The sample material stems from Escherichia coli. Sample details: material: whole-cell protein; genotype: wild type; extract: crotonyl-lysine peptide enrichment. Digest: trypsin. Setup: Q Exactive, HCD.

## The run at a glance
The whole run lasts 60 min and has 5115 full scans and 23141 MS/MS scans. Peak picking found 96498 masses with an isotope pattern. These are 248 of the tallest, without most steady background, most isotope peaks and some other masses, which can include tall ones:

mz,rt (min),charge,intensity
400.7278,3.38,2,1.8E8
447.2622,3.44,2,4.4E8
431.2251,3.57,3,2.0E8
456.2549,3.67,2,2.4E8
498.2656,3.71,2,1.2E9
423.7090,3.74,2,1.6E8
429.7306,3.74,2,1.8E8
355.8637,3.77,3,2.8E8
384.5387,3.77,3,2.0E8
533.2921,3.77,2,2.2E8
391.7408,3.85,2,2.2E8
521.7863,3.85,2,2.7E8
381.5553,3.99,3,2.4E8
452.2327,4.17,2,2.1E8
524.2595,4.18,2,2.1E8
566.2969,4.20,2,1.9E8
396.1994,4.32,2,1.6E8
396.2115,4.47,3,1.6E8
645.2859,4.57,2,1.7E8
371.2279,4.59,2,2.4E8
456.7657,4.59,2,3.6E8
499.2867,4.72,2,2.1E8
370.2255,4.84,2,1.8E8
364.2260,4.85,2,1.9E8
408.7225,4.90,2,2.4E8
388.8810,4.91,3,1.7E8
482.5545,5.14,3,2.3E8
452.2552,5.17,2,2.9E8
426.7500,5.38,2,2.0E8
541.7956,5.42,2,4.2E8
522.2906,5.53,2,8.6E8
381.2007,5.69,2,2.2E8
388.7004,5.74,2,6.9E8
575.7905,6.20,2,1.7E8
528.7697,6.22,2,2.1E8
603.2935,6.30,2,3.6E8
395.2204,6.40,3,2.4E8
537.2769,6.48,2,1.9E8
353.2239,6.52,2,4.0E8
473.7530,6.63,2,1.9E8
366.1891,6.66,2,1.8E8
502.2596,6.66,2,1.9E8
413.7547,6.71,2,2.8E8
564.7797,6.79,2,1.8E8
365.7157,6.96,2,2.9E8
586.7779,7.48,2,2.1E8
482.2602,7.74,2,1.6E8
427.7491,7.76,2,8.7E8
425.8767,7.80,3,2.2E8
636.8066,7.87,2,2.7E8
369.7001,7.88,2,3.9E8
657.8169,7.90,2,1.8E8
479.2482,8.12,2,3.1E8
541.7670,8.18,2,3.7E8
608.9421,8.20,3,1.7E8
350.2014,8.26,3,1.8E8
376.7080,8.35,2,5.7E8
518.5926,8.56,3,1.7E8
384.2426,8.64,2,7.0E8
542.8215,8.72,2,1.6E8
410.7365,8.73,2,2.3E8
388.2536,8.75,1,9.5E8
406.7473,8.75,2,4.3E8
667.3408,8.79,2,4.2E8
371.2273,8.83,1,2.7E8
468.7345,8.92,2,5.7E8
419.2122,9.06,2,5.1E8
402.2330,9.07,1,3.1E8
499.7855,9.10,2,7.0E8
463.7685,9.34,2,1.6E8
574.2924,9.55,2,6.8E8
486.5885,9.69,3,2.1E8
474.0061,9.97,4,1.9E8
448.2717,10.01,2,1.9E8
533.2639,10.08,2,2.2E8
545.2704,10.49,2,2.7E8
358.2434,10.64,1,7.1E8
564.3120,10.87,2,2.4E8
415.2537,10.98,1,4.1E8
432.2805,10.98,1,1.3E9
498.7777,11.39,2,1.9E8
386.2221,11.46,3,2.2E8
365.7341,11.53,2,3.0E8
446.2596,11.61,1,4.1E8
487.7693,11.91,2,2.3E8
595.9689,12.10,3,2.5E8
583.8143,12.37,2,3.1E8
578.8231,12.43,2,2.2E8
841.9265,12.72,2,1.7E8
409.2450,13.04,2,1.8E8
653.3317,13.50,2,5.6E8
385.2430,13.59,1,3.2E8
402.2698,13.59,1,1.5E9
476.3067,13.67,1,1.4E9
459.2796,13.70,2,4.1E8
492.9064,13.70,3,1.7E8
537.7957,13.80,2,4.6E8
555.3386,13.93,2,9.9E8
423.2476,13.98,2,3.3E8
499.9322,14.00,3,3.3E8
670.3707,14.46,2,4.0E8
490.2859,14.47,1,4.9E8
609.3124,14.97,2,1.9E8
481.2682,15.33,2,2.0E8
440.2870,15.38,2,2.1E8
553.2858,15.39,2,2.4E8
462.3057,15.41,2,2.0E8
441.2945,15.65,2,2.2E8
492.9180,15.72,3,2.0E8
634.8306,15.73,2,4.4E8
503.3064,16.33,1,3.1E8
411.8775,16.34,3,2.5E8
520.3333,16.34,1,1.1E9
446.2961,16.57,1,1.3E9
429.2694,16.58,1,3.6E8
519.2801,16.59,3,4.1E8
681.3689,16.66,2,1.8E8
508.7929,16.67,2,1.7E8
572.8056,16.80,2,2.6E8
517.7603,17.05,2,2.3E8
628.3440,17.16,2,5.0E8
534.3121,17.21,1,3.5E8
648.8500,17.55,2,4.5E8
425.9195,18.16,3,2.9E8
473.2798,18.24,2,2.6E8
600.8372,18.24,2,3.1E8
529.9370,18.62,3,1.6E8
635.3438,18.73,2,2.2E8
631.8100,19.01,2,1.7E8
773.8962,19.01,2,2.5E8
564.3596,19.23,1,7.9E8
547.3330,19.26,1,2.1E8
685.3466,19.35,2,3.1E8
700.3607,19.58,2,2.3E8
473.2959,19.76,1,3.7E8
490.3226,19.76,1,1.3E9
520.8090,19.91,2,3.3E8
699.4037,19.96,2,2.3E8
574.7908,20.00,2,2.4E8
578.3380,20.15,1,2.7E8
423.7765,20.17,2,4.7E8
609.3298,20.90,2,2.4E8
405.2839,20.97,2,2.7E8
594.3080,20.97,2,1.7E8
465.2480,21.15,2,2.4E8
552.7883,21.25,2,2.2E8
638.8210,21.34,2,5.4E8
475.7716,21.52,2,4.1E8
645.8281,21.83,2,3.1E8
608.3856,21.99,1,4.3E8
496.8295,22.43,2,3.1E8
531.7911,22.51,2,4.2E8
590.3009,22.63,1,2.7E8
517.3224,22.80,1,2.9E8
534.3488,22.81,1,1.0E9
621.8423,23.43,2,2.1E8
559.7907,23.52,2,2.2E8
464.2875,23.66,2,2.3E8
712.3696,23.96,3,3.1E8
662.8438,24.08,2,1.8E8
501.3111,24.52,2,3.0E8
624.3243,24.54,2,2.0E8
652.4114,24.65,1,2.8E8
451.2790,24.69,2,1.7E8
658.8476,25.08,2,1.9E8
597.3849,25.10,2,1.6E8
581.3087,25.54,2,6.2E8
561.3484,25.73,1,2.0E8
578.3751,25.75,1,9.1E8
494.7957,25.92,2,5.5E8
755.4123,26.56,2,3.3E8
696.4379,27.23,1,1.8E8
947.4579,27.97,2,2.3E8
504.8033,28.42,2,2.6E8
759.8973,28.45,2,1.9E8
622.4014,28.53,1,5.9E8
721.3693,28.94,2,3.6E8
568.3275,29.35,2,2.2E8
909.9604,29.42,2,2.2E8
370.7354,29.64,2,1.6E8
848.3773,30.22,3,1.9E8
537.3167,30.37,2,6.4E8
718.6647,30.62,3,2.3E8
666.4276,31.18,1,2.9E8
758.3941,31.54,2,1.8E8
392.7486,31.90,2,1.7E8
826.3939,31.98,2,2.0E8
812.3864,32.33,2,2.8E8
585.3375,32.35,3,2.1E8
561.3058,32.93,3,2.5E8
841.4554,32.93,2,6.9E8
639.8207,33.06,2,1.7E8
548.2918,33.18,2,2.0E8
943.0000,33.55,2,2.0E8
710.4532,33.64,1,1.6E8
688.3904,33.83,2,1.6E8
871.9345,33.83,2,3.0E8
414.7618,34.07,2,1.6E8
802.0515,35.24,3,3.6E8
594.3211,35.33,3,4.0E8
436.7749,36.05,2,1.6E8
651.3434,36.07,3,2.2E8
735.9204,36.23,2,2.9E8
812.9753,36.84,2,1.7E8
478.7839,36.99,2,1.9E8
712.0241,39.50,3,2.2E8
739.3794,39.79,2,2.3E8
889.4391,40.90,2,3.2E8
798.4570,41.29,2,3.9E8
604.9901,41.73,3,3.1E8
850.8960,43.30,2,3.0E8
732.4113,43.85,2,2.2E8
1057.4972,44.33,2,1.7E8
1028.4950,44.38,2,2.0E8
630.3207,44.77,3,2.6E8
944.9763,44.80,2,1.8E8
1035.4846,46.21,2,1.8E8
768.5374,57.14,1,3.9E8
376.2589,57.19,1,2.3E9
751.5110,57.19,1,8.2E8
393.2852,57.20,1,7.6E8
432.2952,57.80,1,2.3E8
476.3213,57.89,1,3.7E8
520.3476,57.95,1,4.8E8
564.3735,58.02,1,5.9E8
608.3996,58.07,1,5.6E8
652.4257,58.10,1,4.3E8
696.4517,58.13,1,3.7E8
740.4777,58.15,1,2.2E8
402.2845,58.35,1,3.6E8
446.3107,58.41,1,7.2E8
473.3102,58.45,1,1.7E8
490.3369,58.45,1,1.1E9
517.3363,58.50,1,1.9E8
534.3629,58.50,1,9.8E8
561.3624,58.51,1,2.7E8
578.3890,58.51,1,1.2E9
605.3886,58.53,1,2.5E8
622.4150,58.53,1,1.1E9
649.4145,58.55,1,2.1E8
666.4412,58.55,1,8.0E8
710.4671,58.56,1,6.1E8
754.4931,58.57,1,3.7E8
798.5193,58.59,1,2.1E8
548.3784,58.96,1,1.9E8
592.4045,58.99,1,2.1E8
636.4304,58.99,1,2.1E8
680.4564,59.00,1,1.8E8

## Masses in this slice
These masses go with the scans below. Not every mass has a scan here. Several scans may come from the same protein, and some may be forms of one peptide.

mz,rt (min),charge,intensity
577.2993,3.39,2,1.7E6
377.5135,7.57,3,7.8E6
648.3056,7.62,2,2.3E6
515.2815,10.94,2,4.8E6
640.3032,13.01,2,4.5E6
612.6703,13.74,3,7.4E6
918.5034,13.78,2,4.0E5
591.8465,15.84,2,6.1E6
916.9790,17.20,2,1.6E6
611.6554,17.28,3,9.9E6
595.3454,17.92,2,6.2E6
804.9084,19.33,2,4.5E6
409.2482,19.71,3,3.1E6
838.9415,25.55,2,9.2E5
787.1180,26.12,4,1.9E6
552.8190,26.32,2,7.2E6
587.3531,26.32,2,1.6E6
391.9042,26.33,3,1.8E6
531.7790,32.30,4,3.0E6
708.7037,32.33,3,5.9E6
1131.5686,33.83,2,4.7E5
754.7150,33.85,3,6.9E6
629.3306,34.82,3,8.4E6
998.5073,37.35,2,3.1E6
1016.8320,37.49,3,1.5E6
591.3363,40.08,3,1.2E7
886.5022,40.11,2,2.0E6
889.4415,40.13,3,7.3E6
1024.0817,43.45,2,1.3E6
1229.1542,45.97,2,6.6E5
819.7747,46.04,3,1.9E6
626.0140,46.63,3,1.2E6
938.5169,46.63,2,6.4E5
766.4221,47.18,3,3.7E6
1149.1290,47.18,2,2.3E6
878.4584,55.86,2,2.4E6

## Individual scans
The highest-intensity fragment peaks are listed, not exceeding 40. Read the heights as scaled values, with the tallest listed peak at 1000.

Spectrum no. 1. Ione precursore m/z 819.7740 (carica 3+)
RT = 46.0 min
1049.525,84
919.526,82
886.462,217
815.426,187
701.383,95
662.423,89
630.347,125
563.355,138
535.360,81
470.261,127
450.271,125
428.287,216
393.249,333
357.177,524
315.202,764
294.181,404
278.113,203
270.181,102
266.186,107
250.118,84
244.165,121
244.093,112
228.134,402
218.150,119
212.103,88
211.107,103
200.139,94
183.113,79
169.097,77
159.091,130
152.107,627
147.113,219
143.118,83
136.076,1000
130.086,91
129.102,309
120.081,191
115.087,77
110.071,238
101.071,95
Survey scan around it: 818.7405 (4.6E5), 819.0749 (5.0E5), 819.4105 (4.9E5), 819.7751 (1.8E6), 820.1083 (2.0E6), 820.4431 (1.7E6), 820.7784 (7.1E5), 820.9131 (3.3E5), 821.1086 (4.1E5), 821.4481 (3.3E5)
Interpretation: LNELPK(+68.03)VGIVYNYANASDLPAK
Posterior probability: 99%
Source protein: L-asparaginase 2 (ansB, P00805)
Fragment assignments: {"129.10": "y1-H2O", "130.09": "y1-NH3", "136.08": "Imm-Y", "147.11": "y1", "169.10": "internal PA", "200.14": "a2", "211.11": "b2-NH3", "218.15": "y2", "228.13": "b2", "244.09": "internal NE", "250.12": "internal YN-CO", "266.19": "internal PK(+68.03)-CO", "270.18": "internal VGI", "278.11": "internal YN", "294.18": "internal PK(+68.03)", "315.20": "y3", "357.18": "b3", "393.25": "internal PK(+68.03)V", "428.29": "y4", "450.27": "internal PK(+68.03)VG", "470.26": "b4", "563.36": "internal PK(+68.03)VGI", "630.35": "y6", "662.42": "internal PK(+68.03)VGIV", "701.38": "y7", "815.43": "y8", "886.46": "y9", "919.53": "b8", "1049.53": "y10"}

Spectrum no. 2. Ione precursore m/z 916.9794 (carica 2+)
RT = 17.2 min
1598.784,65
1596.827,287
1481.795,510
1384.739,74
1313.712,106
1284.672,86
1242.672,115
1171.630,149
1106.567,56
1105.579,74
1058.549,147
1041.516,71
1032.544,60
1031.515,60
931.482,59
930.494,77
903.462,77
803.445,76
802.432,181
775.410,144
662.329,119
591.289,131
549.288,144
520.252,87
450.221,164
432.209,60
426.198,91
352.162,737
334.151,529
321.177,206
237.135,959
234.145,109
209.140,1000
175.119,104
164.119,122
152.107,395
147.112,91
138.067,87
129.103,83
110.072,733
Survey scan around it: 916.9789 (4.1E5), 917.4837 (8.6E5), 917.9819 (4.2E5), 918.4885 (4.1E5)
Interpretation: HVDPAAAIQQGK(+68.03)VESSK
Posterior probability: 99%
Source protein: Fumarate reductase iron-sulfur subunit (frdB, P0AC49)
Fragment assignments: {"110.07": "Imm-H", "129.10": "y1-H2O", "147.11": "y1", "209.14": "a2", "234.15": "y2", "237.14": "b2", "321.18": "y3", "334.15": "b3-H2O", "352.16": "b3", "432.21": "y4-H2O", "450.22": "y4", "520.25": "b5", "549.29": "y5", "591.29": "b6", "662.33": "b7", "775.41": "b8", "802.43": "y7", "903.46": "b9", "930.49": "y8", "1041.52": "y9-NH3", "1058.55": "y9", "1171.63": "y10", "1242.67": "y11", "1284.67": "b12", "1313.71": "y12", "1384.74": "y13", "1481.80": "y14", "1596.83": "y15"}

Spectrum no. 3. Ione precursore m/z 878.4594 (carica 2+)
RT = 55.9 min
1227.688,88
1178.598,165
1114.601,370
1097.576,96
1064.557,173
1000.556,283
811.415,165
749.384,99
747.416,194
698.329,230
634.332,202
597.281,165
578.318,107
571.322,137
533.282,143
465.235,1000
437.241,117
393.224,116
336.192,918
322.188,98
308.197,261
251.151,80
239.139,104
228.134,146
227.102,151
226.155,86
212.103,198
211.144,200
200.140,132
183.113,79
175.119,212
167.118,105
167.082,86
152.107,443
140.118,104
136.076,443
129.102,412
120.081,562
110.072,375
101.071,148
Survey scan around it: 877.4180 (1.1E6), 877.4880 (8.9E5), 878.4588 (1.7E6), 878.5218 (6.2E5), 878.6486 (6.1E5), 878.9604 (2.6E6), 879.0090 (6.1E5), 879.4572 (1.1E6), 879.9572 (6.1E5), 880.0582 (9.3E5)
Interpretation: unidentified

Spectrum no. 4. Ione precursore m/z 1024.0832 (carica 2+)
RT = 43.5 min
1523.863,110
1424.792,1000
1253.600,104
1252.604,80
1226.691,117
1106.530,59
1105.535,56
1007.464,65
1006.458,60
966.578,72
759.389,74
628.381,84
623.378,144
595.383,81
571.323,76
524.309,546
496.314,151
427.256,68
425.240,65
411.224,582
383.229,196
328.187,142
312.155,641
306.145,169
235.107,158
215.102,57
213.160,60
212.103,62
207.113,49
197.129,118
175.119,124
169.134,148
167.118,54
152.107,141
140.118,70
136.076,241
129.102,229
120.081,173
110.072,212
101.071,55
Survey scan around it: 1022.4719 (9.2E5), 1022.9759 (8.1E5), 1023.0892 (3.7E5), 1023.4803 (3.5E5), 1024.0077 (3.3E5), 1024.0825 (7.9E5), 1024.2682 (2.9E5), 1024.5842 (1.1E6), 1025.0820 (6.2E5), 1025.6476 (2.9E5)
Interpretation: no reliable match

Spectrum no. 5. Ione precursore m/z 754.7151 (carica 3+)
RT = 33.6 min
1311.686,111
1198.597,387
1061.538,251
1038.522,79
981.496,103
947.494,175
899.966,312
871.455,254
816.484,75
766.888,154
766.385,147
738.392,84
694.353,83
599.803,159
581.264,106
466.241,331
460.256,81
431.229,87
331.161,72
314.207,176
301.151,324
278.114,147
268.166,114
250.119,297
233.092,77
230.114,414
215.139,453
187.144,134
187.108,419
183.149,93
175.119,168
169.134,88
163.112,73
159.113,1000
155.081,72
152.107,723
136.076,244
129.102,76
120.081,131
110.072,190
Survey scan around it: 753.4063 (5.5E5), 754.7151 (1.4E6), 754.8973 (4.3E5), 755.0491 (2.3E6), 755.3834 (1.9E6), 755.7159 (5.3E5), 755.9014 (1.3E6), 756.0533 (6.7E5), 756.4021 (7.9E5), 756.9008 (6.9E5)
Interpretation: SVNYGPLGYIHNGK(+68.03)IDYQR
Posterior probability: 99%
Source protein: L-asparaginase 2 (ansB, P00805)
Fragment assignments: {"110.07": "Imm-H", "136.08": "Imm-Y", "155.08": "internal GP", "159.11": "a2", "175.12": "y1", "187.11": "b2", "250.12": "internal NY-CO", "268.17": "internal GPL", "278.11": "internal NY", "301.15": "b3", "431.23": "internal YGPL", "466.24": "y3", "581.26": "y4", "599.80": "y9++", "694.35": "y5", "766.39": "y12++", "766.89": "y12++ isotope", "871.46": "y14++", "899.97": "y15++", "947.49": "y7", "981.50": "y16++", "1038.52": "y17++", "1061.54": "y8", "1198.60": "y9", "1311.69": "y10"}

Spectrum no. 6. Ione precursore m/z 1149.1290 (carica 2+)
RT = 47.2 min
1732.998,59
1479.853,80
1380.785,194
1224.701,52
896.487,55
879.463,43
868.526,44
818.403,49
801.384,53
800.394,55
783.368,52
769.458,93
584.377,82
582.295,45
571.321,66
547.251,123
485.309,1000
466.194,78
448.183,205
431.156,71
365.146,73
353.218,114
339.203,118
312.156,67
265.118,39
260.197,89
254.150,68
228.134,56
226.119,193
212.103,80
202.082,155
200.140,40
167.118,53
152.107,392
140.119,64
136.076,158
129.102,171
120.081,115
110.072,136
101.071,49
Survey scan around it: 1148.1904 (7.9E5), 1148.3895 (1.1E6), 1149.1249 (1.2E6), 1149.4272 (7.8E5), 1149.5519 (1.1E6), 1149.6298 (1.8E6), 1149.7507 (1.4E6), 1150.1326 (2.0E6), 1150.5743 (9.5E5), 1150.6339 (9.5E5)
Interpretation: SNYTVGK(+68.03)VGVENLVNAVPQLK
Posterior probability: 99%
Source protein: L-asparaginase 2 (ansB, P00805)
Fragment assignments: {"101.07": "Imm-Q", "129.10": "y1-H2O", "136.08": "Imm-Y", "200.14": "internal NL-CO", "202.08": "b2", "226.12": "internal PQ", "228.13": "internal NL", "254.15": "internal GK(+68.03)", "260.20": "y2", "265.12": "internal YT", "339.20": "internal PQL", "353.22": "internal VGK(+68.03)", "365.15": "b3", "448.18": "b4-H2O", "466.19": "b4", "485.31": "y4", "547.25": "b5-H2O", "584.38": "y5", "769.46": "y7", "800.39": "b7-H2O", "801.38": "b7-NH3", "818.40": "b7", "868.53": "y8", "1224.70": "y11", "1380.79": "y13", "1479.85": "y14", "1733.00": "y16"}

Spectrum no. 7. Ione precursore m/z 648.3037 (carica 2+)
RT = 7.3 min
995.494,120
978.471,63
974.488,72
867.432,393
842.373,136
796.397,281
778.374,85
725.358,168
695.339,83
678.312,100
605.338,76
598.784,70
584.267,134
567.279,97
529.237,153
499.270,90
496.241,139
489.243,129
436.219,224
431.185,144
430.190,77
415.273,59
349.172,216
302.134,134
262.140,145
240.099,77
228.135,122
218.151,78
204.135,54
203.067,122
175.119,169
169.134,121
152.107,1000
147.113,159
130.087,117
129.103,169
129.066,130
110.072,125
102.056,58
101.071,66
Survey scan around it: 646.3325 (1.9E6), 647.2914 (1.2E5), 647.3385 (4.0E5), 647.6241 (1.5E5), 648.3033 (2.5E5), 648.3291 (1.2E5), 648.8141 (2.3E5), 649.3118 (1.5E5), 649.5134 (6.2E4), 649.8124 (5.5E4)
Interpretation: EQK(+68.03)M(+15.99)QAFSDK
Posterior probability: 99%
Source protein: Lipopolysaccharide export system protein LptA (lptA, P0ADV3)
Fragment assignments: {"101.07": "Imm-Q", "102.06": "a1", "129.10": "y1-H2O", "130.09": "y1-NH3", "147.11": "y1", "240.10": "b2-H2O", "262.14": "y2", "349.17": "y3", "436.22": "b3-H2O", "496.24": "y4", "567.28": "y5", "678.31": "y6-NH3", "695.34": "y6", "778.37": "y7-CH4SO", "842.37": "y7"}

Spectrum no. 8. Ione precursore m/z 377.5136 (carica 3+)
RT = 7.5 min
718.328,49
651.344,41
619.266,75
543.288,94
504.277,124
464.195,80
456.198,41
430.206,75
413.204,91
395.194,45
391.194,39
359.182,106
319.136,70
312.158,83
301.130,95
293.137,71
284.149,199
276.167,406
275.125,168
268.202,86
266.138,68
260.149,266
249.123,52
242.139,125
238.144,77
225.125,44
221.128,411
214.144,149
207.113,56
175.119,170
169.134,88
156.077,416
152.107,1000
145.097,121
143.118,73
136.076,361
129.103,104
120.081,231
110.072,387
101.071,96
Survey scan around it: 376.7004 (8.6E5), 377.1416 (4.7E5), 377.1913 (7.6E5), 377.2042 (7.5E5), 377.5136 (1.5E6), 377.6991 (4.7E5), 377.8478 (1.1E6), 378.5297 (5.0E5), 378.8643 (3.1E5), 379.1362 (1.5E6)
Interpretation: unknown

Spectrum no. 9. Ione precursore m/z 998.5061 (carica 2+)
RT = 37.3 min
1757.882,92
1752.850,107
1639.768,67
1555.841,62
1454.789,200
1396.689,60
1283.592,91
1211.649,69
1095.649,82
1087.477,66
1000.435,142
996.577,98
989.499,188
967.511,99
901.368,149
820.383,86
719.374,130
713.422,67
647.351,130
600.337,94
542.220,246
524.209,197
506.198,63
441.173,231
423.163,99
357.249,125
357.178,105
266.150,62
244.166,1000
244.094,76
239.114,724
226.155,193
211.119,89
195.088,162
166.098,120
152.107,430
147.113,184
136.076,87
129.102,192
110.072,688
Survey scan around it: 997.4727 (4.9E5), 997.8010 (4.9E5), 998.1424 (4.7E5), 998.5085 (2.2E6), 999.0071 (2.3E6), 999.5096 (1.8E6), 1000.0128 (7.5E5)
Interpretation: HTSDTPFDVSK(+68.03)LNELPK
Posterior probability: 99%
Source protein: L-asparaginase 2 (ansB, P00805)
Fragment assignments: {"110.07": "Imm-H", "129.10": "y1-H2O", "147.11": "y1", "211.12": "a2", "226.16": "y2-H2O", "239.11": "b2", "244.09": "internal NE", "244.17": "y2", "357.18": "internal LNE", "357.25": "y3", "423.16": "b4-H2O", "441.17": "b4", "524.21": "b5-H2O", "542.22": "b5", "600.34": "y5", "713.42": "y6", "719.37": "y12-NH3++", "820.38": "b14++", "901.37": "b8", "989.50": "precursor-H2O++", "996.58": "y8", "1000.44": "b9", "1087.48": "b10", "1095.65": "y9", "1283.59": "b11", "1396.69": "b12", "1454.79": "y12", "1555.84": "y13", "1639.77": "b14", "1752.85": "b15", "1757.88": "y15"}

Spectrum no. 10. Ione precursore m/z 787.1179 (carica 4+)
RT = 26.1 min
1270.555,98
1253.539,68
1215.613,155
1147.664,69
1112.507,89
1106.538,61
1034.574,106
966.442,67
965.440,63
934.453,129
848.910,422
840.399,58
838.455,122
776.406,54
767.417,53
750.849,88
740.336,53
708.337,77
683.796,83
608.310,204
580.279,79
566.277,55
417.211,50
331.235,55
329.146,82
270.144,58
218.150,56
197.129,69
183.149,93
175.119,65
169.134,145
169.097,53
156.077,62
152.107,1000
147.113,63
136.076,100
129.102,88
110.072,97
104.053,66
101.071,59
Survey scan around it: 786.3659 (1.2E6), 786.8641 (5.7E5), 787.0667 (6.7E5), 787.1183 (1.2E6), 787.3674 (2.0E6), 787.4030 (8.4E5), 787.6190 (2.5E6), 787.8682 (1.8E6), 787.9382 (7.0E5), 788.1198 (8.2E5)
Interpretation: PATFYQMQDNGK(+68.03)PVEGHASQMHYELAK
Posterior probability: 40%
Also possible: other (60%)
Source protein: Lipopolysaccharide export system protein LptA (lptA, P0ADV3), if the peptide is right
Fragment assignments: {"101.07": "Imm-Q", "104.05": "Imm-M", "110.07": "Imm-H", "129.10": "y1-H2O", "136.08": "Imm-Y", "147.11": "y1", "169.10": "b2", "218.15": "y2", "270.14": "b3", "331.24": "y3", "417.21": "b4", "566.28": "y15+++", "580.28": "b5", "708.34": "b6", "750.85": "y13++", "840.40": "y15-NH3++", "848.91": "y15++", "1106.54": "y9", "1253.54": "b11"}

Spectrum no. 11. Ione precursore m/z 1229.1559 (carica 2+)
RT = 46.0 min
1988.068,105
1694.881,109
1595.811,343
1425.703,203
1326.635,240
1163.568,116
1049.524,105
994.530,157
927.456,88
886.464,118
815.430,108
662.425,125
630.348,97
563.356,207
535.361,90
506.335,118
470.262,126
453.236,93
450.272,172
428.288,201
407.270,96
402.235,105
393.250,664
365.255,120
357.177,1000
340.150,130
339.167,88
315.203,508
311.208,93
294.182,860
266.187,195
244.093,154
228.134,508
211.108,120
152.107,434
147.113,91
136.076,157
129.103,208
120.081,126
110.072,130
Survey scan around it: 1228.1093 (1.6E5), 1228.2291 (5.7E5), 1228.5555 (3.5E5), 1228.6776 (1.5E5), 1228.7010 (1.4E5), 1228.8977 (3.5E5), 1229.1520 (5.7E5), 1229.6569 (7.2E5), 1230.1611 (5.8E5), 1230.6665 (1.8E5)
The same neutral mass as scan 1, in a different charge state and at about the same time. The peaks in common include that scan's b4, y1, y3, y4, y6, y8, y9 and y10.
Interpretation: LNELPK(+68.03)VGIVYNYANASDLPAK
Posterior probability: 99%
Source protein: L-asparaginase 2 (ansB, P00805)
Fragment assignments: {"129.10": "y1-H2O", "136.08": "Imm-Y", "147.11": "y1", "211.11": "b2-NH3", "228.13": "b2", "244.09": "internal NE", "266.19": "internal PK(+68.03)-CO", "294.18": "internal PK(+68.03)", "315.20": "y3", "339.17": "b3-H2O", "340.15": "b3-NH3", "357.18": "b3", "393.25": "internal PK(+68.03)V", "428.29": "y4", "450.27": "internal PK(+68.03)VG", "453.24": "b4-NH3", "470.26": "b4", "506.34": "internal LPK(+68.03)V", "563.36": "internal PK(+68.03)VGI", "630.35": "y6", "662.43": "internal PK(+68.03)VGIV", "815.43": "y8", "886.46": "y9", "994.53": "y18++", "1049.52": "y10", "1163.57": "y11", "1326.64": "y12", "1425.70": "y13", "1595.81": "y15", "1694.88": "y16", "1988.07": "y18"}

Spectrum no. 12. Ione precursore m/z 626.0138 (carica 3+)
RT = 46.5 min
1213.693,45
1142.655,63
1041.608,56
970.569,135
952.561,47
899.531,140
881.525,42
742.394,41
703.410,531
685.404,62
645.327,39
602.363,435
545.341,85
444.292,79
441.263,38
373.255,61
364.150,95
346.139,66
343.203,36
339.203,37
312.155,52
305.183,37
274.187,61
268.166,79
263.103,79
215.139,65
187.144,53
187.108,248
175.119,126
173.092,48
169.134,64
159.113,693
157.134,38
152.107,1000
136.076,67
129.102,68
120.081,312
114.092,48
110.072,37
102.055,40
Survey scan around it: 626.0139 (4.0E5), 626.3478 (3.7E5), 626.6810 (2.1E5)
Interpretation: SVFDTLATAAK(+68.03)TGTAVVR
Posterior probability: 99%
Source protein: L-asparaginase 2 (ansB, P00805)
Fragment assignments: {"120.08": "Imm-F", "159.11": "a2", "173.09": "internal AT", "175.12": "y1", "187.11": "b2", "187.14": "internal TL-CO", "215.14": "internal TL", "263.10": "internal FD", "268.17": "internal AK(+68.03)", "274.19": "y2", "339.20": "internal AAK(+68.03)", "343.20": "y7-H2O++", "346.14": "internal FDT-H2O", "364.15": "internal FDT", "373.26": "y3", "441.26": "y8-H2O++", "444.29": "y4", "545.34": "y5", "602.36": "y6", "645.33": "b6-H2O", "685.40": "y7-H2O", "703.41": "y7", "881.53": "y8-H2O", "899.53": "y8", "952.56": "y9-H2O", "970.57": "y9", "1041.61": "y10", "1142.66": "y11", "1213.69": "y12"}

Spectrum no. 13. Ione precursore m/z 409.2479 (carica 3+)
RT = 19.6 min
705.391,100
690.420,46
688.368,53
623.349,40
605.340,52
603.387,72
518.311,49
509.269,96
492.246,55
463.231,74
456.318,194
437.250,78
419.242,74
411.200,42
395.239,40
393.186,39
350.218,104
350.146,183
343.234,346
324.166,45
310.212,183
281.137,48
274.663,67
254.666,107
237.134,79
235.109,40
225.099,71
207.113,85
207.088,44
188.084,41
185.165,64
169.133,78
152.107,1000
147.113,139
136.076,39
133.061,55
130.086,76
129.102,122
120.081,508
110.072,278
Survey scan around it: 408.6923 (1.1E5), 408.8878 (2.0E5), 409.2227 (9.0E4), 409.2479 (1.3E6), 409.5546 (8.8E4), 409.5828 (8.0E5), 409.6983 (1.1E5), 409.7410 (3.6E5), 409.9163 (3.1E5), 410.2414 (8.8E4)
Interpretation: LVHSVSFLK(+68.03)K
Posterior probability: 99%
Source protein: Sodium/glutamate symporter (gltS, P0AER8)
Fragment assignments: {"110.07": "Imm-H", "120.08": "Imm-F", "129.10": "y1-H2O", "130.09": "y1-NH3", "147.11": "y1", "185.17": "a2", "207.09": "internal HS-H2O", "207.11": "internal SF-CO", "225.10": "internal HS", "235.11": "internal SF", "237.13": "internal VH", "310.21": "internal LK(+68.03)", "324.17": "internal VHS", "343.23": "y2", "350.22": "b3", "411.20": "internal HSVS", "419.24": "b4-H2O", "437.25": "b4", "456.32": "y3", "518.31": "b5-H2O", "603.39": "y4", "605.34": "b6-H2O", "623.35": "b6", "690.42": "y5"}

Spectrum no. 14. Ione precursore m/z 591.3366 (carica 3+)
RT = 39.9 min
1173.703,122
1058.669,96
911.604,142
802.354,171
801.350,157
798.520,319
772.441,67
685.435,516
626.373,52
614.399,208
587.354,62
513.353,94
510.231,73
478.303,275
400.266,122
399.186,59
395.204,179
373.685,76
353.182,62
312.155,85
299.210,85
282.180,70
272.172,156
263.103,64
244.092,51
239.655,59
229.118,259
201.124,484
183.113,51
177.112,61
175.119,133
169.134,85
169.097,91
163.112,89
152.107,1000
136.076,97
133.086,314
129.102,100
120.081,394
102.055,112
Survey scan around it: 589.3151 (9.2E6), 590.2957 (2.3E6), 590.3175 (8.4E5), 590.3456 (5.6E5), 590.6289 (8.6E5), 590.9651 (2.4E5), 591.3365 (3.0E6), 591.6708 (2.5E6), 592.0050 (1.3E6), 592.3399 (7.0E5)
Interpretation: VESSK(+68.03)DFLIATLKPR
Posterior probability: 99%
Source protein: Fumarate reductase iron-sulfur subunit (frdB, P0AC49)
Fragment assignments: {"102.06": "Imm-E", "120.08": "Imm-F", "175.12": "y1", "201.12": "a2", "229.12": "b2", "263.10": "internal DF", "272.17": "y2", "312.16": "internal K(+68.03)D", "399.19": "internal SK(+68.03)D", "400.27": "y3", "513.35": "y4", "587.35": "y10++", "614.40": "y5", "685.44": "y6", "772.44": "y13++", "798.52": "y7", "911.60": "y8", "1058.67": "y9", "1173.70": "y10"}

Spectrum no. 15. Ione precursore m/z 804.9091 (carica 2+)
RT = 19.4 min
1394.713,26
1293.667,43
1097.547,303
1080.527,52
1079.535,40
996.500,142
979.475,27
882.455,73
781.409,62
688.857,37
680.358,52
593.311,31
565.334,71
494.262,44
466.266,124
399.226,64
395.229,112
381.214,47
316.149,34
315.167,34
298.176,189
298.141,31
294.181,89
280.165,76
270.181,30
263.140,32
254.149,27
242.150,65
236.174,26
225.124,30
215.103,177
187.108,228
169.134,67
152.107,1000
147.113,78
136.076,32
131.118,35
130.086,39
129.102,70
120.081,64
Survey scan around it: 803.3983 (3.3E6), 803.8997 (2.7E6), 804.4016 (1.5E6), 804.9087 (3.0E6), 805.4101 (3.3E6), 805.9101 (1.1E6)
Interpretation: DVTK(+68.03)TNTTDVATFK
Posterior probability: 99%
Source protein: L-asparaginase 2 (ansB, P00805)
Fragment assignments: {"120.08": "Imm-F", "129.10": "y1-H2O", "130.09": "y1-NH3", "147.11": "y1", "187.11": "a2", "215.10": "b2", "270.18": "internal TK(+68.03)-CO", "280.17": "internal TK(+68.03)-H2O", "294.18": "y2", "298.14": "b3-H2O", "298.18": "internal TK(+68.03)", "316.15": "b3", "381.21": "internal TK(+68.03)T-H2O", "395.23": "y3", "399.23": "internal TK(+68.03)T", "466.27": "y4", "494.26": "b4-H2O", "565.33": "y5", "680.36": "y6", "688.86": "y12-H2O++", "781.41": "y7", "882.46": "y8", "979.48": "y9-NH3", "996.50": "y9", "1079.54": "y10-H2O", "1080.53": "y10-NH3", "1097.55": "y10", "1293.67": "y11", "1394.71": "y12"}

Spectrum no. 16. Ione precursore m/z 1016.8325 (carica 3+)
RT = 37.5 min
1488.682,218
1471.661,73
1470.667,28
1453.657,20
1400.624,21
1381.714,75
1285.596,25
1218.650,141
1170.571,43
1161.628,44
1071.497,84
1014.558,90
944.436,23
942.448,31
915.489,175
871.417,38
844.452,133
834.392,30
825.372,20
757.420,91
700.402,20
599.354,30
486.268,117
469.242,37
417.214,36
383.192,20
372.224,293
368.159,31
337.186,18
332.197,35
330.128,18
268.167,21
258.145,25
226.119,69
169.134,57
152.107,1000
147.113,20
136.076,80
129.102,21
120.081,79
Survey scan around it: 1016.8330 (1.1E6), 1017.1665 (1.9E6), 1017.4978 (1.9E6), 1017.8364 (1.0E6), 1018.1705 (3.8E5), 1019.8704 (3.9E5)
Interpretation: VPTGATTQDAEVDDAK(+68.03)YGFVASGTLNPQK
Posterior probability: 99%
Source protein: L-asparaginase 2 (ansB, P00805)
Fragment assignments: {"120.08": "Imm-F", "129.10": "y1-H2O", "136.08": "Imm-Y", "147.11": "y1", "169.13": "a2", "226.12": "internal PQ", "258.15": "y2-NH3", "268.17": "internal AK(+68.03)", "330.13": "internal VDD", "337.19": "b4-H2O", "368.16": "internal YGF", "372.22": "y3", "383.19": "internal DAK(+68.03)", "417.21": "internal K(+68.03)YG", "469.24": "y4-NH3", "486.27": "y4", "599.35": "y5", "700.40": "y6", "757.42": "y7", "834.39": "b16++", "844.45": "y8", "871.42": "b9", "915.49": "y9", "942.45": "b10", "944.44": "b18++", "1014.56": "y10", "1071.50": "b11", "1161.63": "y11", "1170.57": "b12", "1218.65": "y12", "1285.60": "b13", "1381.71": "y13", "1400.62": "b14", "1453.66": "b15-H2O", "1471.66": "b15"}

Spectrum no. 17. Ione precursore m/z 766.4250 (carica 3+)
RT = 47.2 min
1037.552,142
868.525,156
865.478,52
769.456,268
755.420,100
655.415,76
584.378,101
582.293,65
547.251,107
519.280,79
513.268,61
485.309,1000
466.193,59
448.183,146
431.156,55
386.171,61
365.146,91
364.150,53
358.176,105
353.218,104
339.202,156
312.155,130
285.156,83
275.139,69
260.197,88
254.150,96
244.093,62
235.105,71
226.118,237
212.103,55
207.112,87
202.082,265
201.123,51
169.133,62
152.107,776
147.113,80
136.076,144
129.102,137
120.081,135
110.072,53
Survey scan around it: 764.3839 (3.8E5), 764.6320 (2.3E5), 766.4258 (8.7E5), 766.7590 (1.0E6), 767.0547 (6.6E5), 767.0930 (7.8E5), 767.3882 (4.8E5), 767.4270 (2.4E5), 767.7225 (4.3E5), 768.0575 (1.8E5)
The same neutral mass as scan 6, at another charge and at about the same time. Shared peaks include that scan's b2, b3, b4, y2, y4, y5, y7 and y8.
Interpretation: SNYTVGK(+68.03)VGVENLVNAVPQLK
Posterior probability: 99%
Source protein: L-asparaginase 2 (ansB, P00805)
Fragment assignments: {"129.10": "y1-H2O", "136.08": "Imm-Y", "147.11": "y1", "201.12": "internal TV", "202.08": "b2", "226.12": "internal PQ", "244.09": "internal EN", "254.15": "internal GK(+68.03)", "260.20": "y2", "285.16": "internal VNA", "339.20": "internal PQL", "353.22": "internal VGK(+68.03)", "365.15": "b3", "448.18": "b4-H2O", "466.19": "b4", "485.31": "y4", "547.25": "b5-H2O", "584.38": "y5", "655.42": "y6", "769.46": "y7", "868.53": "y8"}

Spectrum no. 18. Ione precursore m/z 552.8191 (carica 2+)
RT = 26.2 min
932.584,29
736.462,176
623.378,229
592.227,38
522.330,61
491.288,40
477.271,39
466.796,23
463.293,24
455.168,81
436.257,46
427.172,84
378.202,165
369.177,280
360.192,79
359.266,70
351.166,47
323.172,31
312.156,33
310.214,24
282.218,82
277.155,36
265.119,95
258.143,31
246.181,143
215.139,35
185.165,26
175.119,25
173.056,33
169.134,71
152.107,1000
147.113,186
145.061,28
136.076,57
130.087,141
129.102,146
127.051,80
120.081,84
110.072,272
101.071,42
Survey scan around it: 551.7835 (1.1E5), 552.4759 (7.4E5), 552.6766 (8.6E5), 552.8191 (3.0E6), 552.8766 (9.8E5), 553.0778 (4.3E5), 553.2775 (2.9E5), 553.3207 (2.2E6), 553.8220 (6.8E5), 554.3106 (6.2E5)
Interpretation: GDK(+68.03)ITYLVK
Posterior probability: 99%
Source protein: Lipopolysaccharide export system protein LptA (lptA, P0ADV3)
Fragment assignments: {"129.10": "y1-H2O", "130.09": "y1-NH3", "136.08": "Imm-Y", "145.06": "a2", "147.11": "y1", "173.06": "b2", "246.18": "y2", "351.17": "b3-H2O", "359.27": "y3", "360.19": "internal ITY-H2O", "369.18": "b3", "378.20": "internal ITY", "466.80": "y7++", "477.27": "internal TYLV", "491.29": "internal ITYL", "522.33": "y4", "623.38": "y5", "736.46": "y6", "932.58": "y7"}

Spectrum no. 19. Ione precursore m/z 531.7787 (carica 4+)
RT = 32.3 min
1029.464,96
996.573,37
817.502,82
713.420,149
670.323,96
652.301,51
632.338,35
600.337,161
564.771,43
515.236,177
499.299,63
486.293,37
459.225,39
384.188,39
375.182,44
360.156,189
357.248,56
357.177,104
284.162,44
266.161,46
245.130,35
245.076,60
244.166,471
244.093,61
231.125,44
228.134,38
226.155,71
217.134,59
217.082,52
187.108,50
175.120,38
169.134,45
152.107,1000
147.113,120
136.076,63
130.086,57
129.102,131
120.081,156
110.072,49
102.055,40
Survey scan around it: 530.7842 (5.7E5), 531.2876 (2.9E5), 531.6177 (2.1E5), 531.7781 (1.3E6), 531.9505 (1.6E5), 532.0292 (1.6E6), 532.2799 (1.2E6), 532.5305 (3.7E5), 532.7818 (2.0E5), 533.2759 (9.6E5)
Relative to scan 9, the neutral mass is about 128.09 Da heavier. Recurring here: that scan's y1, y2, y3, y5, y6 and y8. Moved by the same mass: scan 9's b5 to 670.32 (b6 here), b8 to 1029.46 (b9 here).
Interpretation: KHTSDTPFDVSK(+68.03)LNELPK
Posterior probability: 99%
Source protein: L-asparaginase 2 (ansB, P00805)
Fragment assignments: {"102.06": "Imm-E", "110.07": "Imm-H", "120.08": "Imm-F", "129.10": "y1-H2O", "130.09": "y1-NH3", "147.11": "y1", "187.11": "internal VS", "217.08": "internal DT", "217.13": "internal PF-CO", "226.16": "y2-H2O", "228.13": "internal LN", "244.09": "internal NE", "244.17": "y2", "245.13": "internal PF", "266.16": "b2", "284.16": "internal SK(+68.03)", "357.18": "internal LNE", "357.25": "y3", "360.16": "internal PFD", "375.18": "b7-H2O++", "384.19": "b7++", "459.23": "internal PFDV", "486.29": "y4", "515.24": "b9++", "564.77": "b10++", "600.34": "y5", "652.30": "b6-H2O", "670.32": "b6", "713.42": "y6", "996.57": "y8", "1029.46": "b9"}

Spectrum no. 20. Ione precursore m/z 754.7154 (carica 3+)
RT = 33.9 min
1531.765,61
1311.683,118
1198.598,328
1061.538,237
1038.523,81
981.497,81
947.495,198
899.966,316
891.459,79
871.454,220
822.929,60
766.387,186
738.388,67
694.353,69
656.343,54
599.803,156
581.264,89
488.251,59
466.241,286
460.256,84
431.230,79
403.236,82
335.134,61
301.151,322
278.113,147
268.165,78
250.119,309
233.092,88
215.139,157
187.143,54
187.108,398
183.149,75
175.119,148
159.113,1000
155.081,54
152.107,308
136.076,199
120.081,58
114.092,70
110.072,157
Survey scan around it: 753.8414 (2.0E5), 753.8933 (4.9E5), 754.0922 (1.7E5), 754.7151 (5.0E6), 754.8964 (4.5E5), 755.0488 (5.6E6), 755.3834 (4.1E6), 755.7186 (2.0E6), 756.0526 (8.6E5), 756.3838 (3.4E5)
The same precursor as scan 5 and at about the same time. The peaks in common include that scan's y9, y9++, y10, y12++, y14++, y15++, y16++ and y17++.
Interpretation: SVNYGPLGYIHNGK(+68.03)IDYQR
Posterior probability: 99%
Source protein: L-asparaginase 2 (ansB, P00805)
Fragment assignments: {"110.07": "Imm-H", "136.08": "Imm-Y", "155.08": "internal GP", "159.11": "a2", "175.12": "y1", "187.11": "b2", "250.12": "internal NY-CO", "268.17": "internal GPL", "278.11": "internal NY", "301.15": "b3", "335.13": "internal NYG", "431.23": "internal YGPL", "466.24": "y3", "581.26": "y4", "599.80": "y9++", "656.34": "y10++", "694.35": "y5", "766.39": "y12++", "822.93": "y13++", "871.45": "y14++", "891.46": "y15-NH3++", "899.97": "y15++", "947.50": "y7", "981.50": "y16++", "1038.52": "y17++", "1061.54": "y8", "1198.60": "y9", "1311.68": "y10", "1531.77": "y12"}

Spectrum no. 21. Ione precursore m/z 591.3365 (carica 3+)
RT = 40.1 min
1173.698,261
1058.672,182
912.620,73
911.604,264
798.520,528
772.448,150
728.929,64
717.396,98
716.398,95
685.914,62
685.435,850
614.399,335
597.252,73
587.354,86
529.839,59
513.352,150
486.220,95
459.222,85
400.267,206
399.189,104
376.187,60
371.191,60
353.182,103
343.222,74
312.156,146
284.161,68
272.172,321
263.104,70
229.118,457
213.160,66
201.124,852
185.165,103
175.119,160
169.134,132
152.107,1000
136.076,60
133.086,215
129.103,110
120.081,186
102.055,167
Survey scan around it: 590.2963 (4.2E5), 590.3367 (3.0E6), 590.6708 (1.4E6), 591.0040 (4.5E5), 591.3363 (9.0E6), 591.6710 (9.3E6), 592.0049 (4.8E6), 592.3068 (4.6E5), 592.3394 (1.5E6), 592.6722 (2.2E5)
The same precursor as scan 14 and at about the same time. The peaks in common include scan 14's y5, y6, y7, y8, y9, y10, y10++ and y13++.
Interpretation: VESSK(+68.03)DFLIATLKPR
Posterior probability: 99%
Source protein: Fumarate reductase iron-sulfur subunit (frdB, P0AC49)
Fragment assignments: {"102.06": "Imm-E", "120.08": "Imm-F", "175.12": "y1", "201.12": "a2", "229.12": "b2", "263.10": "internal DF", "272.17": "y2", "284.16": "internal SK(+68.03)", "312.16": "internal K(+68.03)D", "343.22": "y6++", "353.18": "internal SSK(+68.03)-H2O", "371.19": "internal SSK(+68.03)", "376.19": "internal DFL", "399.19": "internal SK(+68.03)D", "400.27": "y3", "459.22": "internal K(+68.03)DF", "486.22": "internal SSK(+68.03)D", "513.35": "y4", "529.84": "y9++", "587.35": "y10++", "614.40": "y5", "685.44": "y6", "728.93": "y12++", "772.45": "y13++", "798.52": "y7", "911.60": "y8", "1058.67": "y9", "1173.70": "y10"}

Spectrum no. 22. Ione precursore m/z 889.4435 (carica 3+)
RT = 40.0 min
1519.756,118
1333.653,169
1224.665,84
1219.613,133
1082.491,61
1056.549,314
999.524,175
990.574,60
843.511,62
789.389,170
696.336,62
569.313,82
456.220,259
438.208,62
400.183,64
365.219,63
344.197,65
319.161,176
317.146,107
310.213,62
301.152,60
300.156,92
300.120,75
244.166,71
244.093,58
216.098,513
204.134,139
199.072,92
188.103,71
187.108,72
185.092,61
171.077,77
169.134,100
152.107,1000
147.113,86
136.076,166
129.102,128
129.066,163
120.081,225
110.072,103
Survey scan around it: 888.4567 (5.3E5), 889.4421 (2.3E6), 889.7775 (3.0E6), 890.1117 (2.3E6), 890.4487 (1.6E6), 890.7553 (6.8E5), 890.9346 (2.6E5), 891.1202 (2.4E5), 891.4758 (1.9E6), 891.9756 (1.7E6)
Interpretation: TNTTDVATFK(+68.03)SVNYGPLGYIHN(+0.98)GK
Posterior probability: 40%
Also possible: other (60%)
Source protein: L-asparaginase 2 (ansB, P00805), if the peptide is right
Fragment assignments: {"110.07": "Imm-H", "120.08": "Imm-F", "129.10": "y1-H2O", "136.08": "Imm-Y", "147.11": "y1", "187.11": "y2-NH3", "188.10": "a2", "199.07": "b2-NH3", "204.13": "y2", "216.10": "b2", "300.12": "b3-NH3", "301.15": "y3-H2O", "317.15": "b3", "319.16": "y3", "344.20": "internal FK(+68.03)", "400.18": "b4-H2O", "438.21": "y4-H2O", "456.22": "y4", "789.39": "y7", "999.52": "y9", "1056.55": "y10", "1219.61": "y11", "1333.65": "b12", "1519.76": "y14"}

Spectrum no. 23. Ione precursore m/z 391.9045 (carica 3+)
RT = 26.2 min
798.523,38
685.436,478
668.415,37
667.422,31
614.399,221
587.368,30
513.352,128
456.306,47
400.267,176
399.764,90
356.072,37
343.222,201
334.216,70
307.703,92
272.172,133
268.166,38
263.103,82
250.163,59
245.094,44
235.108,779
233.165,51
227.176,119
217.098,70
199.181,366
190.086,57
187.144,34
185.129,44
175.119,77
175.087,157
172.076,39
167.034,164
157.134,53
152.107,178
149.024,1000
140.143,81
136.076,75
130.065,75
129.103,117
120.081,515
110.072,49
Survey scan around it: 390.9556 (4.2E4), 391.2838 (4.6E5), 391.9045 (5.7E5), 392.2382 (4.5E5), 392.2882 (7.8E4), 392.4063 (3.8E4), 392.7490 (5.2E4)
Against scan 21, this peptide measures about 598.30 Da lighter. Shared peaks include that scan's y1, y2, y3, y4, y5, y6, y6++ and y7.
Interpretation: DFLIATLKPR
Posterior probability: 99%
Source protein: Fumarate reductase iron-sulfur subunit (frdB, P0AC49)
Fragment assignments: {"120.08": "Imm-F", "157.13": "internal IA-CO", "175.12": "y1", "185.13": "internal IA", "199.18": "internal LI-CO", "227.18": "internal LI", "235.11": "a2", "245.09": "b2-H2O", "263.10": "b2", "272.17": "y2", "307.70": "y5++", "334.22": "y6-H2O++", "343.22": "y6++", "399.76": "y7++", "400.27": "y3", "456.31": "y8++", "513.35": "y4", "614.40": "y5", "667.42": "y6-H2O", "668.42": "y6-NH3", "685.44": "y6", "798.52": "y7"}

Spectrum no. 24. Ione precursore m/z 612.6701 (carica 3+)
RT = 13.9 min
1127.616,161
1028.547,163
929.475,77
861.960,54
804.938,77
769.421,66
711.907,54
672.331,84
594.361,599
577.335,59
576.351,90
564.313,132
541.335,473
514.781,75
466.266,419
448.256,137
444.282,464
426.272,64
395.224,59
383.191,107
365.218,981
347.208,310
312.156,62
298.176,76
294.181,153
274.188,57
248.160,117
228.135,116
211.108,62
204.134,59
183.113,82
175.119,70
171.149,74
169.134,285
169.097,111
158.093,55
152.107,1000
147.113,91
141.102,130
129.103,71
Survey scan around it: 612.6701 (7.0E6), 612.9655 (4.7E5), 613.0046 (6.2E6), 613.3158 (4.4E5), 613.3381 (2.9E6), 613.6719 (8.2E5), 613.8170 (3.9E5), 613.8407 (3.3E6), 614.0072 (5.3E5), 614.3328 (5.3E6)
Interpretation: INADK(+68.03)VVVTRPGGEQGK
Posterior probability: 99%
Source protein: Lipopolysaccharide export system protein LptA (lptA, P0ADV3)
Fragment assignments: {"129.10": "y1-H2O", "147.11": "y1", "204.13": "y2", "211.11": "b2-NH3", "228.14": "b2", "514.78": "y10++", "564.31": "y11++", "672.33": "y7", "711.91": "y13++", "769.42": "y14++", "804.94": "y15++", "861.96": "y16++", "929.48": "y9", "1028.55": "y10", "1127.62": "y11"}

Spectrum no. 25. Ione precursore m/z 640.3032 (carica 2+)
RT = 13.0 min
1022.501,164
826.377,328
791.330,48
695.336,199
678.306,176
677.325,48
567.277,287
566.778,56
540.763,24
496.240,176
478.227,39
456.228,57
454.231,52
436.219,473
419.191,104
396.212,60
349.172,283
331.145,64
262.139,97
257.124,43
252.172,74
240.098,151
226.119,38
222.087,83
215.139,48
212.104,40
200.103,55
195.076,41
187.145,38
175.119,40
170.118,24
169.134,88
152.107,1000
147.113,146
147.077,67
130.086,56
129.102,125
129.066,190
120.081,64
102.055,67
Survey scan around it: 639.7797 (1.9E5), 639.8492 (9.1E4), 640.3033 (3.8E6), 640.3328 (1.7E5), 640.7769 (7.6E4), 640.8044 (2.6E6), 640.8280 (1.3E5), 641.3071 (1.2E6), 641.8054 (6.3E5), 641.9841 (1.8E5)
Against scan 7, this peptide measures about 16.00 Da lighter. Shared peaks include scan 7's y1, y2, y3, y4, y5 and y6. Shifted by that mass: that scan's y7 to 826.38.
Interpretation: EQK(+68.03)MQAFSDK
Posterior probability: 99%
Source protein: Lipopolysaccharide export system protein LptA (lptA, P0ADV3)
Fragment assignments: {"102.06": "a1", "120.08": "Imm-F", "129.10": "y1-H2O", "130.09": "y1-NH3", "147.11": "y1", "200.10": "internal QA", "240.10": "b2-H2O", "262.14": "y2", "331.15": "internal MQA", "349.17": "y3", "436.22": "b3-H2O", "454.23": "b3", "456.23": "internal QK(+68.03)M", "478.23": "y4-H2O", "496.24": "y4", "566.78": "y9-H2O++", "567.28": "y5", "677.33": "y6-H2O", "678.31": "y6-NH3", "695.34": "y6", "826.38": "y7", "1022.50": "y8"}

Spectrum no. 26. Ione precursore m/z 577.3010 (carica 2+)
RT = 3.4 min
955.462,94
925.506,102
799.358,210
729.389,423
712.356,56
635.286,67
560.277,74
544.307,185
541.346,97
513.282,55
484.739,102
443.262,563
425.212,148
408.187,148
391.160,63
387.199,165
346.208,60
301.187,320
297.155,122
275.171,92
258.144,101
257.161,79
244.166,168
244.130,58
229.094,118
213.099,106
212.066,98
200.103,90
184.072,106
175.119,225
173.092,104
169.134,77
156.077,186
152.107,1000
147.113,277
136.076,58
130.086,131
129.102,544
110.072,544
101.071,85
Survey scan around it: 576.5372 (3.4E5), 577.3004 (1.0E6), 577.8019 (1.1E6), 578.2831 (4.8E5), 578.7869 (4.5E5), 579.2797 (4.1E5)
Interpretation: NNK(+68.03)GQTPAQK
Posterior probability: 99%
Source protein: Lipopolysaccharide export system protein LptA (lptA, P0ADV3)
Fragment assignments: {"101.07": "Imm-Q", "129.10": "y1-H2O", "130.09": "y1-NH3", "147.11": "y1", "212.07": "b2-NH3", "229.09": "b2", "257.16": "y2-H2O", "258.14": "y2-NH3", "275.17": "y2", "297.16": "internal PAQ", "346.21": "y3", "408.19": "b3-NH3", "425.21": "b3", "443.26": "y4", "544.31": "y5", "712.36": "y7-NH3", "729.39": "y7", "925.51": "y8"}

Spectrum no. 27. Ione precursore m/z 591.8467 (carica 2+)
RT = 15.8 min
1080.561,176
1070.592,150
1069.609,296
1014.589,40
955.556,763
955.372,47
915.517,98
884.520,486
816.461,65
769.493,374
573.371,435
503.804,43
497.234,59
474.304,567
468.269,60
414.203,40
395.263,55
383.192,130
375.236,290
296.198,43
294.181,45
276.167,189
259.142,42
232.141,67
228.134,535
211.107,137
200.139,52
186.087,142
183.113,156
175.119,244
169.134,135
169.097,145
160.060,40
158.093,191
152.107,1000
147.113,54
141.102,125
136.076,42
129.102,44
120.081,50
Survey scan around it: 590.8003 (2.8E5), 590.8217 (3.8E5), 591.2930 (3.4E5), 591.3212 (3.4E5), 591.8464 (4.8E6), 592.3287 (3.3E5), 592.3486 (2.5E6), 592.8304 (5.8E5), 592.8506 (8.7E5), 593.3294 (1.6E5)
Against scan 24, this peptide measures about 653.31 Da lighter. Recurring here: that scan's b2. Shifted by that mass: scan 24's y9 to 276.17 (y2 here), y10 to 375.24 (y3 here), y11 to 474.30 (y4 here).
Interpretation: INADK(+68.03)VVVTR
Posterior probability: 90%
Source protein: Lipopolysaccharide export system protein LptA (lptA, P0ADV3)
Fragment assignments: {"158.09": "y1-NH3", "175.12": "y1", "186.09": "internal NA", "200.14": "a2", "211.11": "b2-NH3", "228.13": "b2", "259.14": "y2-NH3", "276.17": "y2", "296.20": "internal K(+68.03)V", "375.24": "y3", "383.19": "internal ADK(+68.03)", "395.26": "internal K(+68.03)VV", "414.20": "b4", "474.30": "y4", "497.23": "internal NADK(+68.03)", "573.37": "y5", "769.49": "y6", "884.52": "y7", "955.56": "y8", "1069.61": "y9"}

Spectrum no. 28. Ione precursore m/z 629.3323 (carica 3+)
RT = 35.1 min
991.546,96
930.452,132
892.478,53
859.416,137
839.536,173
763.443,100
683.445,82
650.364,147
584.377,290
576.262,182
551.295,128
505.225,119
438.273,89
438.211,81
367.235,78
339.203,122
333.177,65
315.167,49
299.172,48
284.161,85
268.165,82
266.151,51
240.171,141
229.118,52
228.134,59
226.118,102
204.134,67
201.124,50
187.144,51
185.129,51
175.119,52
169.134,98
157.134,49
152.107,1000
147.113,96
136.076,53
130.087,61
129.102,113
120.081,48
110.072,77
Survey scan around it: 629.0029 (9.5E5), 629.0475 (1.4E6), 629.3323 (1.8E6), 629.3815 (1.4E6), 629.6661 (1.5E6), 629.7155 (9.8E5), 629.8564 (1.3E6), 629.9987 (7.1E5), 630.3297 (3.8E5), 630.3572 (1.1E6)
Interpretation: no peptide assigned

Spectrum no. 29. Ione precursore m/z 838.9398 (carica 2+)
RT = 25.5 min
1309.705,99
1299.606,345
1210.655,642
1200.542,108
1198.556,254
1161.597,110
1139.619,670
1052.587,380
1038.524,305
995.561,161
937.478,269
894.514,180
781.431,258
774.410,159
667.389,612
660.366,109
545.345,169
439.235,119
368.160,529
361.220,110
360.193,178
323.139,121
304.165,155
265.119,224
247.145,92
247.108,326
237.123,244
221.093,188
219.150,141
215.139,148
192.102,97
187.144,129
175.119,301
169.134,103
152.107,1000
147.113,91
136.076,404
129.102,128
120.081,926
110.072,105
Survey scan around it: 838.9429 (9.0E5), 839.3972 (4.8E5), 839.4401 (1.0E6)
Interpretation: YGFVASGTLNPQK(+68.03)AR
Posterior probability: 99%
Source protein: L-asparaginase 2 (ansB, P00805)
Fragment assignments: {"120.08": "Imm-F", "136.08": "Imm-Y", "175.12": "y1", "187.14": "internal TL-CO", "215.14": "internal TL", "219.15": "internal FV-CO", "221.09": "b2", "247.15": "internal FV", "304.17": "internal GFV", "368.16": "b3", "667.39": "y5", "781.43": "y6", "894.51": "y7", "995.56": "y8", "1052.59": "y9", "1139.62": "y10", "1210.66": "y11"}

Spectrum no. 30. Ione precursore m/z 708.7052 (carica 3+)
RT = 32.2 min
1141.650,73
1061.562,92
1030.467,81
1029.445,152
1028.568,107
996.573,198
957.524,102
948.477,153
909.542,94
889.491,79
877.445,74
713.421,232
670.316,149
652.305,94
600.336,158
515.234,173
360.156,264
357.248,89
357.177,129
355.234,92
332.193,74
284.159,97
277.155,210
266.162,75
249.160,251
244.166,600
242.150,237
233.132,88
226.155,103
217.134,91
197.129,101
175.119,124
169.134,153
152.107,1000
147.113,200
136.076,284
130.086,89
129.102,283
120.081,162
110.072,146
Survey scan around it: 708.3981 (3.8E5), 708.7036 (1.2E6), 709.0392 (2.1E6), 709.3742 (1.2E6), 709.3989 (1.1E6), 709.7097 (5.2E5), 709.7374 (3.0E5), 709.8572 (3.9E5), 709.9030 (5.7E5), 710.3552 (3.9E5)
The same neutral mass as scan 19, in a different charge state and at about the same time. The peaks in common include scan 19's b6, b9++, y1, y2, y3, y5, y6 and y8.
Interpretation: KHTSDTPFDVSK(+68.03)LNELPK
Posterior probability: 99%
Source protein: L-asparaginase 2 (ansB, P00805)
Fragment assignments: {"110.07": "Imm-H", "120.08": "Imm-F", "129.10": "y1-H2O", "130.09": "y1-NH3", "147.11": "y1", "226.16": "y2-H2O", "244.17": "y2", "266.16": "b2", "357.18": "internal LNE", "357.25": "y3", "360.16": "internal PFD", "515.23": "b9++", "600.34": "y5", "652.31": "b6-H2O", "670.32": "b6", "713.42": "y6", "909.54": "y7", "996.57": "y8"}

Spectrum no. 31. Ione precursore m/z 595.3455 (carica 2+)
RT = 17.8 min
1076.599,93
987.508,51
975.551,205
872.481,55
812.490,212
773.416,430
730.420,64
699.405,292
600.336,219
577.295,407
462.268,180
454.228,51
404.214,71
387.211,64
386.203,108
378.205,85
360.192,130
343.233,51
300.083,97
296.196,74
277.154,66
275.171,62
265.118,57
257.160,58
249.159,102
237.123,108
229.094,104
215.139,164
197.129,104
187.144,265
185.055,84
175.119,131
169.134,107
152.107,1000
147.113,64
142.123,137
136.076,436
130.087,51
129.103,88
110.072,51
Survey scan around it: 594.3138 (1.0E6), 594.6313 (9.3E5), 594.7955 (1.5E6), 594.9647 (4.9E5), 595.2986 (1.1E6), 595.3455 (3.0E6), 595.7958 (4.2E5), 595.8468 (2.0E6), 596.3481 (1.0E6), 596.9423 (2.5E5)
Interpretation: ITYLVK(+68.03)EQK
Posterior probability: 99%
Source protein: Lipopolysaccharide export system protein LptA (lptA, P0ADV3)
Fragment assignments: {"129.10": "y1-H2O", "130.09": "y1-NH3", "136.08": "Imm-Y", "147.11": "y1", "187.14": "a2", "197.13": "b2-H2O", "215.14": "b2", "237.12": "internal TY-CO", "249.16": "internal YL-CO", "257.16": "y2-H2O", "265.12": "internal TY", "275.17": "y2", "277.15": "internal YL", "296.20": "internal VK(+68.03)", "360.19": "b3-H2O", "378.21": "b3", "386.20": "y3-H2O", "404.21": "y3", "454.23": "internal K(+68.03)EQ", "600.34": "y4", "699.41": "y5", "812.49": "y6", "975.55": "y7", "1076.60": "y8"}

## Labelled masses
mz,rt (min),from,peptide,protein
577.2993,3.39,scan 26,NNK(+68.03)GQTPAQK,lptA
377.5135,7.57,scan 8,unlabelled,-
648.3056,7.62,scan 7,EQK(+68.03)M(+15.99)QAFSDK,lptA
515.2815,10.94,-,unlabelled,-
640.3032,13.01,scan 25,EQK(+68.03)MQAFSDK,lptA
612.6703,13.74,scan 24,INADK(+68.03)VVVTRPGGEQGK,lptA
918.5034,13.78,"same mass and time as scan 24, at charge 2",INADK(+68.03)VVVTRPGGEQGK,lptA
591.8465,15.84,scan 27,INADK(+68.03)VVVTR,lptA
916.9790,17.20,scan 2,HVDPAAAIQQGK(+68.03)VESSK,frdB
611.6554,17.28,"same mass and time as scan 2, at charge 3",HVDPAAAIQQGK(+68.03)VESSK,frdB
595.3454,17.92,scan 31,ITYLVK(+68.03)EQK,lptA
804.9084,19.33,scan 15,DVTK(+68.03)TNTTDVATFK,ansB
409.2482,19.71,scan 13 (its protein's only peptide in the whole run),LVHSVSFLK(+68.03)K,gltS (rests on one peptide)
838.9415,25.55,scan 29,YGFVASGTLNPQK(+68.03)AR,ansB
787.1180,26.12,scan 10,PATFYQMQDNGK(+68.03)PVEGHASQMHYELAK (only a guess),"lptA, if the peptide is right"
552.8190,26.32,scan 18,GDK(+68.03)ITYLVK,lptA
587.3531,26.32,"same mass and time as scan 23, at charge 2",DFLIATLKPR,frdB
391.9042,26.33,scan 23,DFLIATLKPR,frdB
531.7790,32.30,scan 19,KHTSDTPFDVSK(+68.03)LNELPK,ansB
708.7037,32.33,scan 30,KHTSDTPFDVSK(+68.03)LNELPK,ansB
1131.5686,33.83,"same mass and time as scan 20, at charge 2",SVNYGPLGYIHNGK(+68.03)IDYQR,ansB
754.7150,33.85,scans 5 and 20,SVNYGPLGYIHNGK(+68.03)IDYQR,ansB
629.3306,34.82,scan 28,unlabelled,-
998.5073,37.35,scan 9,HTSDTPFDVSK(+68.03)LNELPK,ansB
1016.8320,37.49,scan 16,VPTGATTQDAEVDDAK(+68.03)YGFVASGTLNPQK,ansB
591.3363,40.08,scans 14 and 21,VESSK(+68.03)DFLIATLKPR,frdB
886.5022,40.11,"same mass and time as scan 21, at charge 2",VESSK(+68.03)DFLIATLKPR,frdB
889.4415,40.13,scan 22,TNTTDVATFK(+68.03)SVNYGPLGYIHN(+0.98)GK (only a guess),"ansB, if the peptide is right"
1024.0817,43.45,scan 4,unlabelled,-
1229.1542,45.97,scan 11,LNELPK(+68.03)VGIVYNYANASDLPAK,ansB
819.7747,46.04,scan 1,LNELPK(+68.03)VGIVYNYANASDLPAK,ansB
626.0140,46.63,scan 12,SVFDTLATAAK(+68.03)TGTAVVR,ansB
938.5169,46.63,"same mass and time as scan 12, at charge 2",SVFDTLATAAK(+68.03)TGTAVVR,ansB
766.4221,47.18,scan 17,SNYTVGK(+68.03)VGVENLVNAVPQLK,ansB
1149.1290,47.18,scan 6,SNYTVGK(+68.03)VGVENLVNAVPQLK,ansB
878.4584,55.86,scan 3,unlabelled,-

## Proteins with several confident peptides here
- Scans 1, 5, 6, 9, 11, 12, 15, 16, 17, 19, 20, 29 and 30: 9 peptides of L-asparaginase 2 (ansB, P00805). These scans cover residues 45-65, 181-213, 218-251, 274-291 and 295-325 of its 348 residues. Scan 22 may belong here too.
- Scans 2, 14, 21 and 23: 3 peptides of Fumarate reductase iron-sulfur subunit (frdB, P0AC49). These scans cover residues 218-244 of its 244 residues.
- Scans 7, 18, 24, 25, 26, 27 and 31: 6 peptides of Lipopolysaccharide export system protein LptA (lptA, P0ADV3). These scans cover residues 67-83, 138-156 and 173-182 of its 185 residues. Scan 10 may belong here too.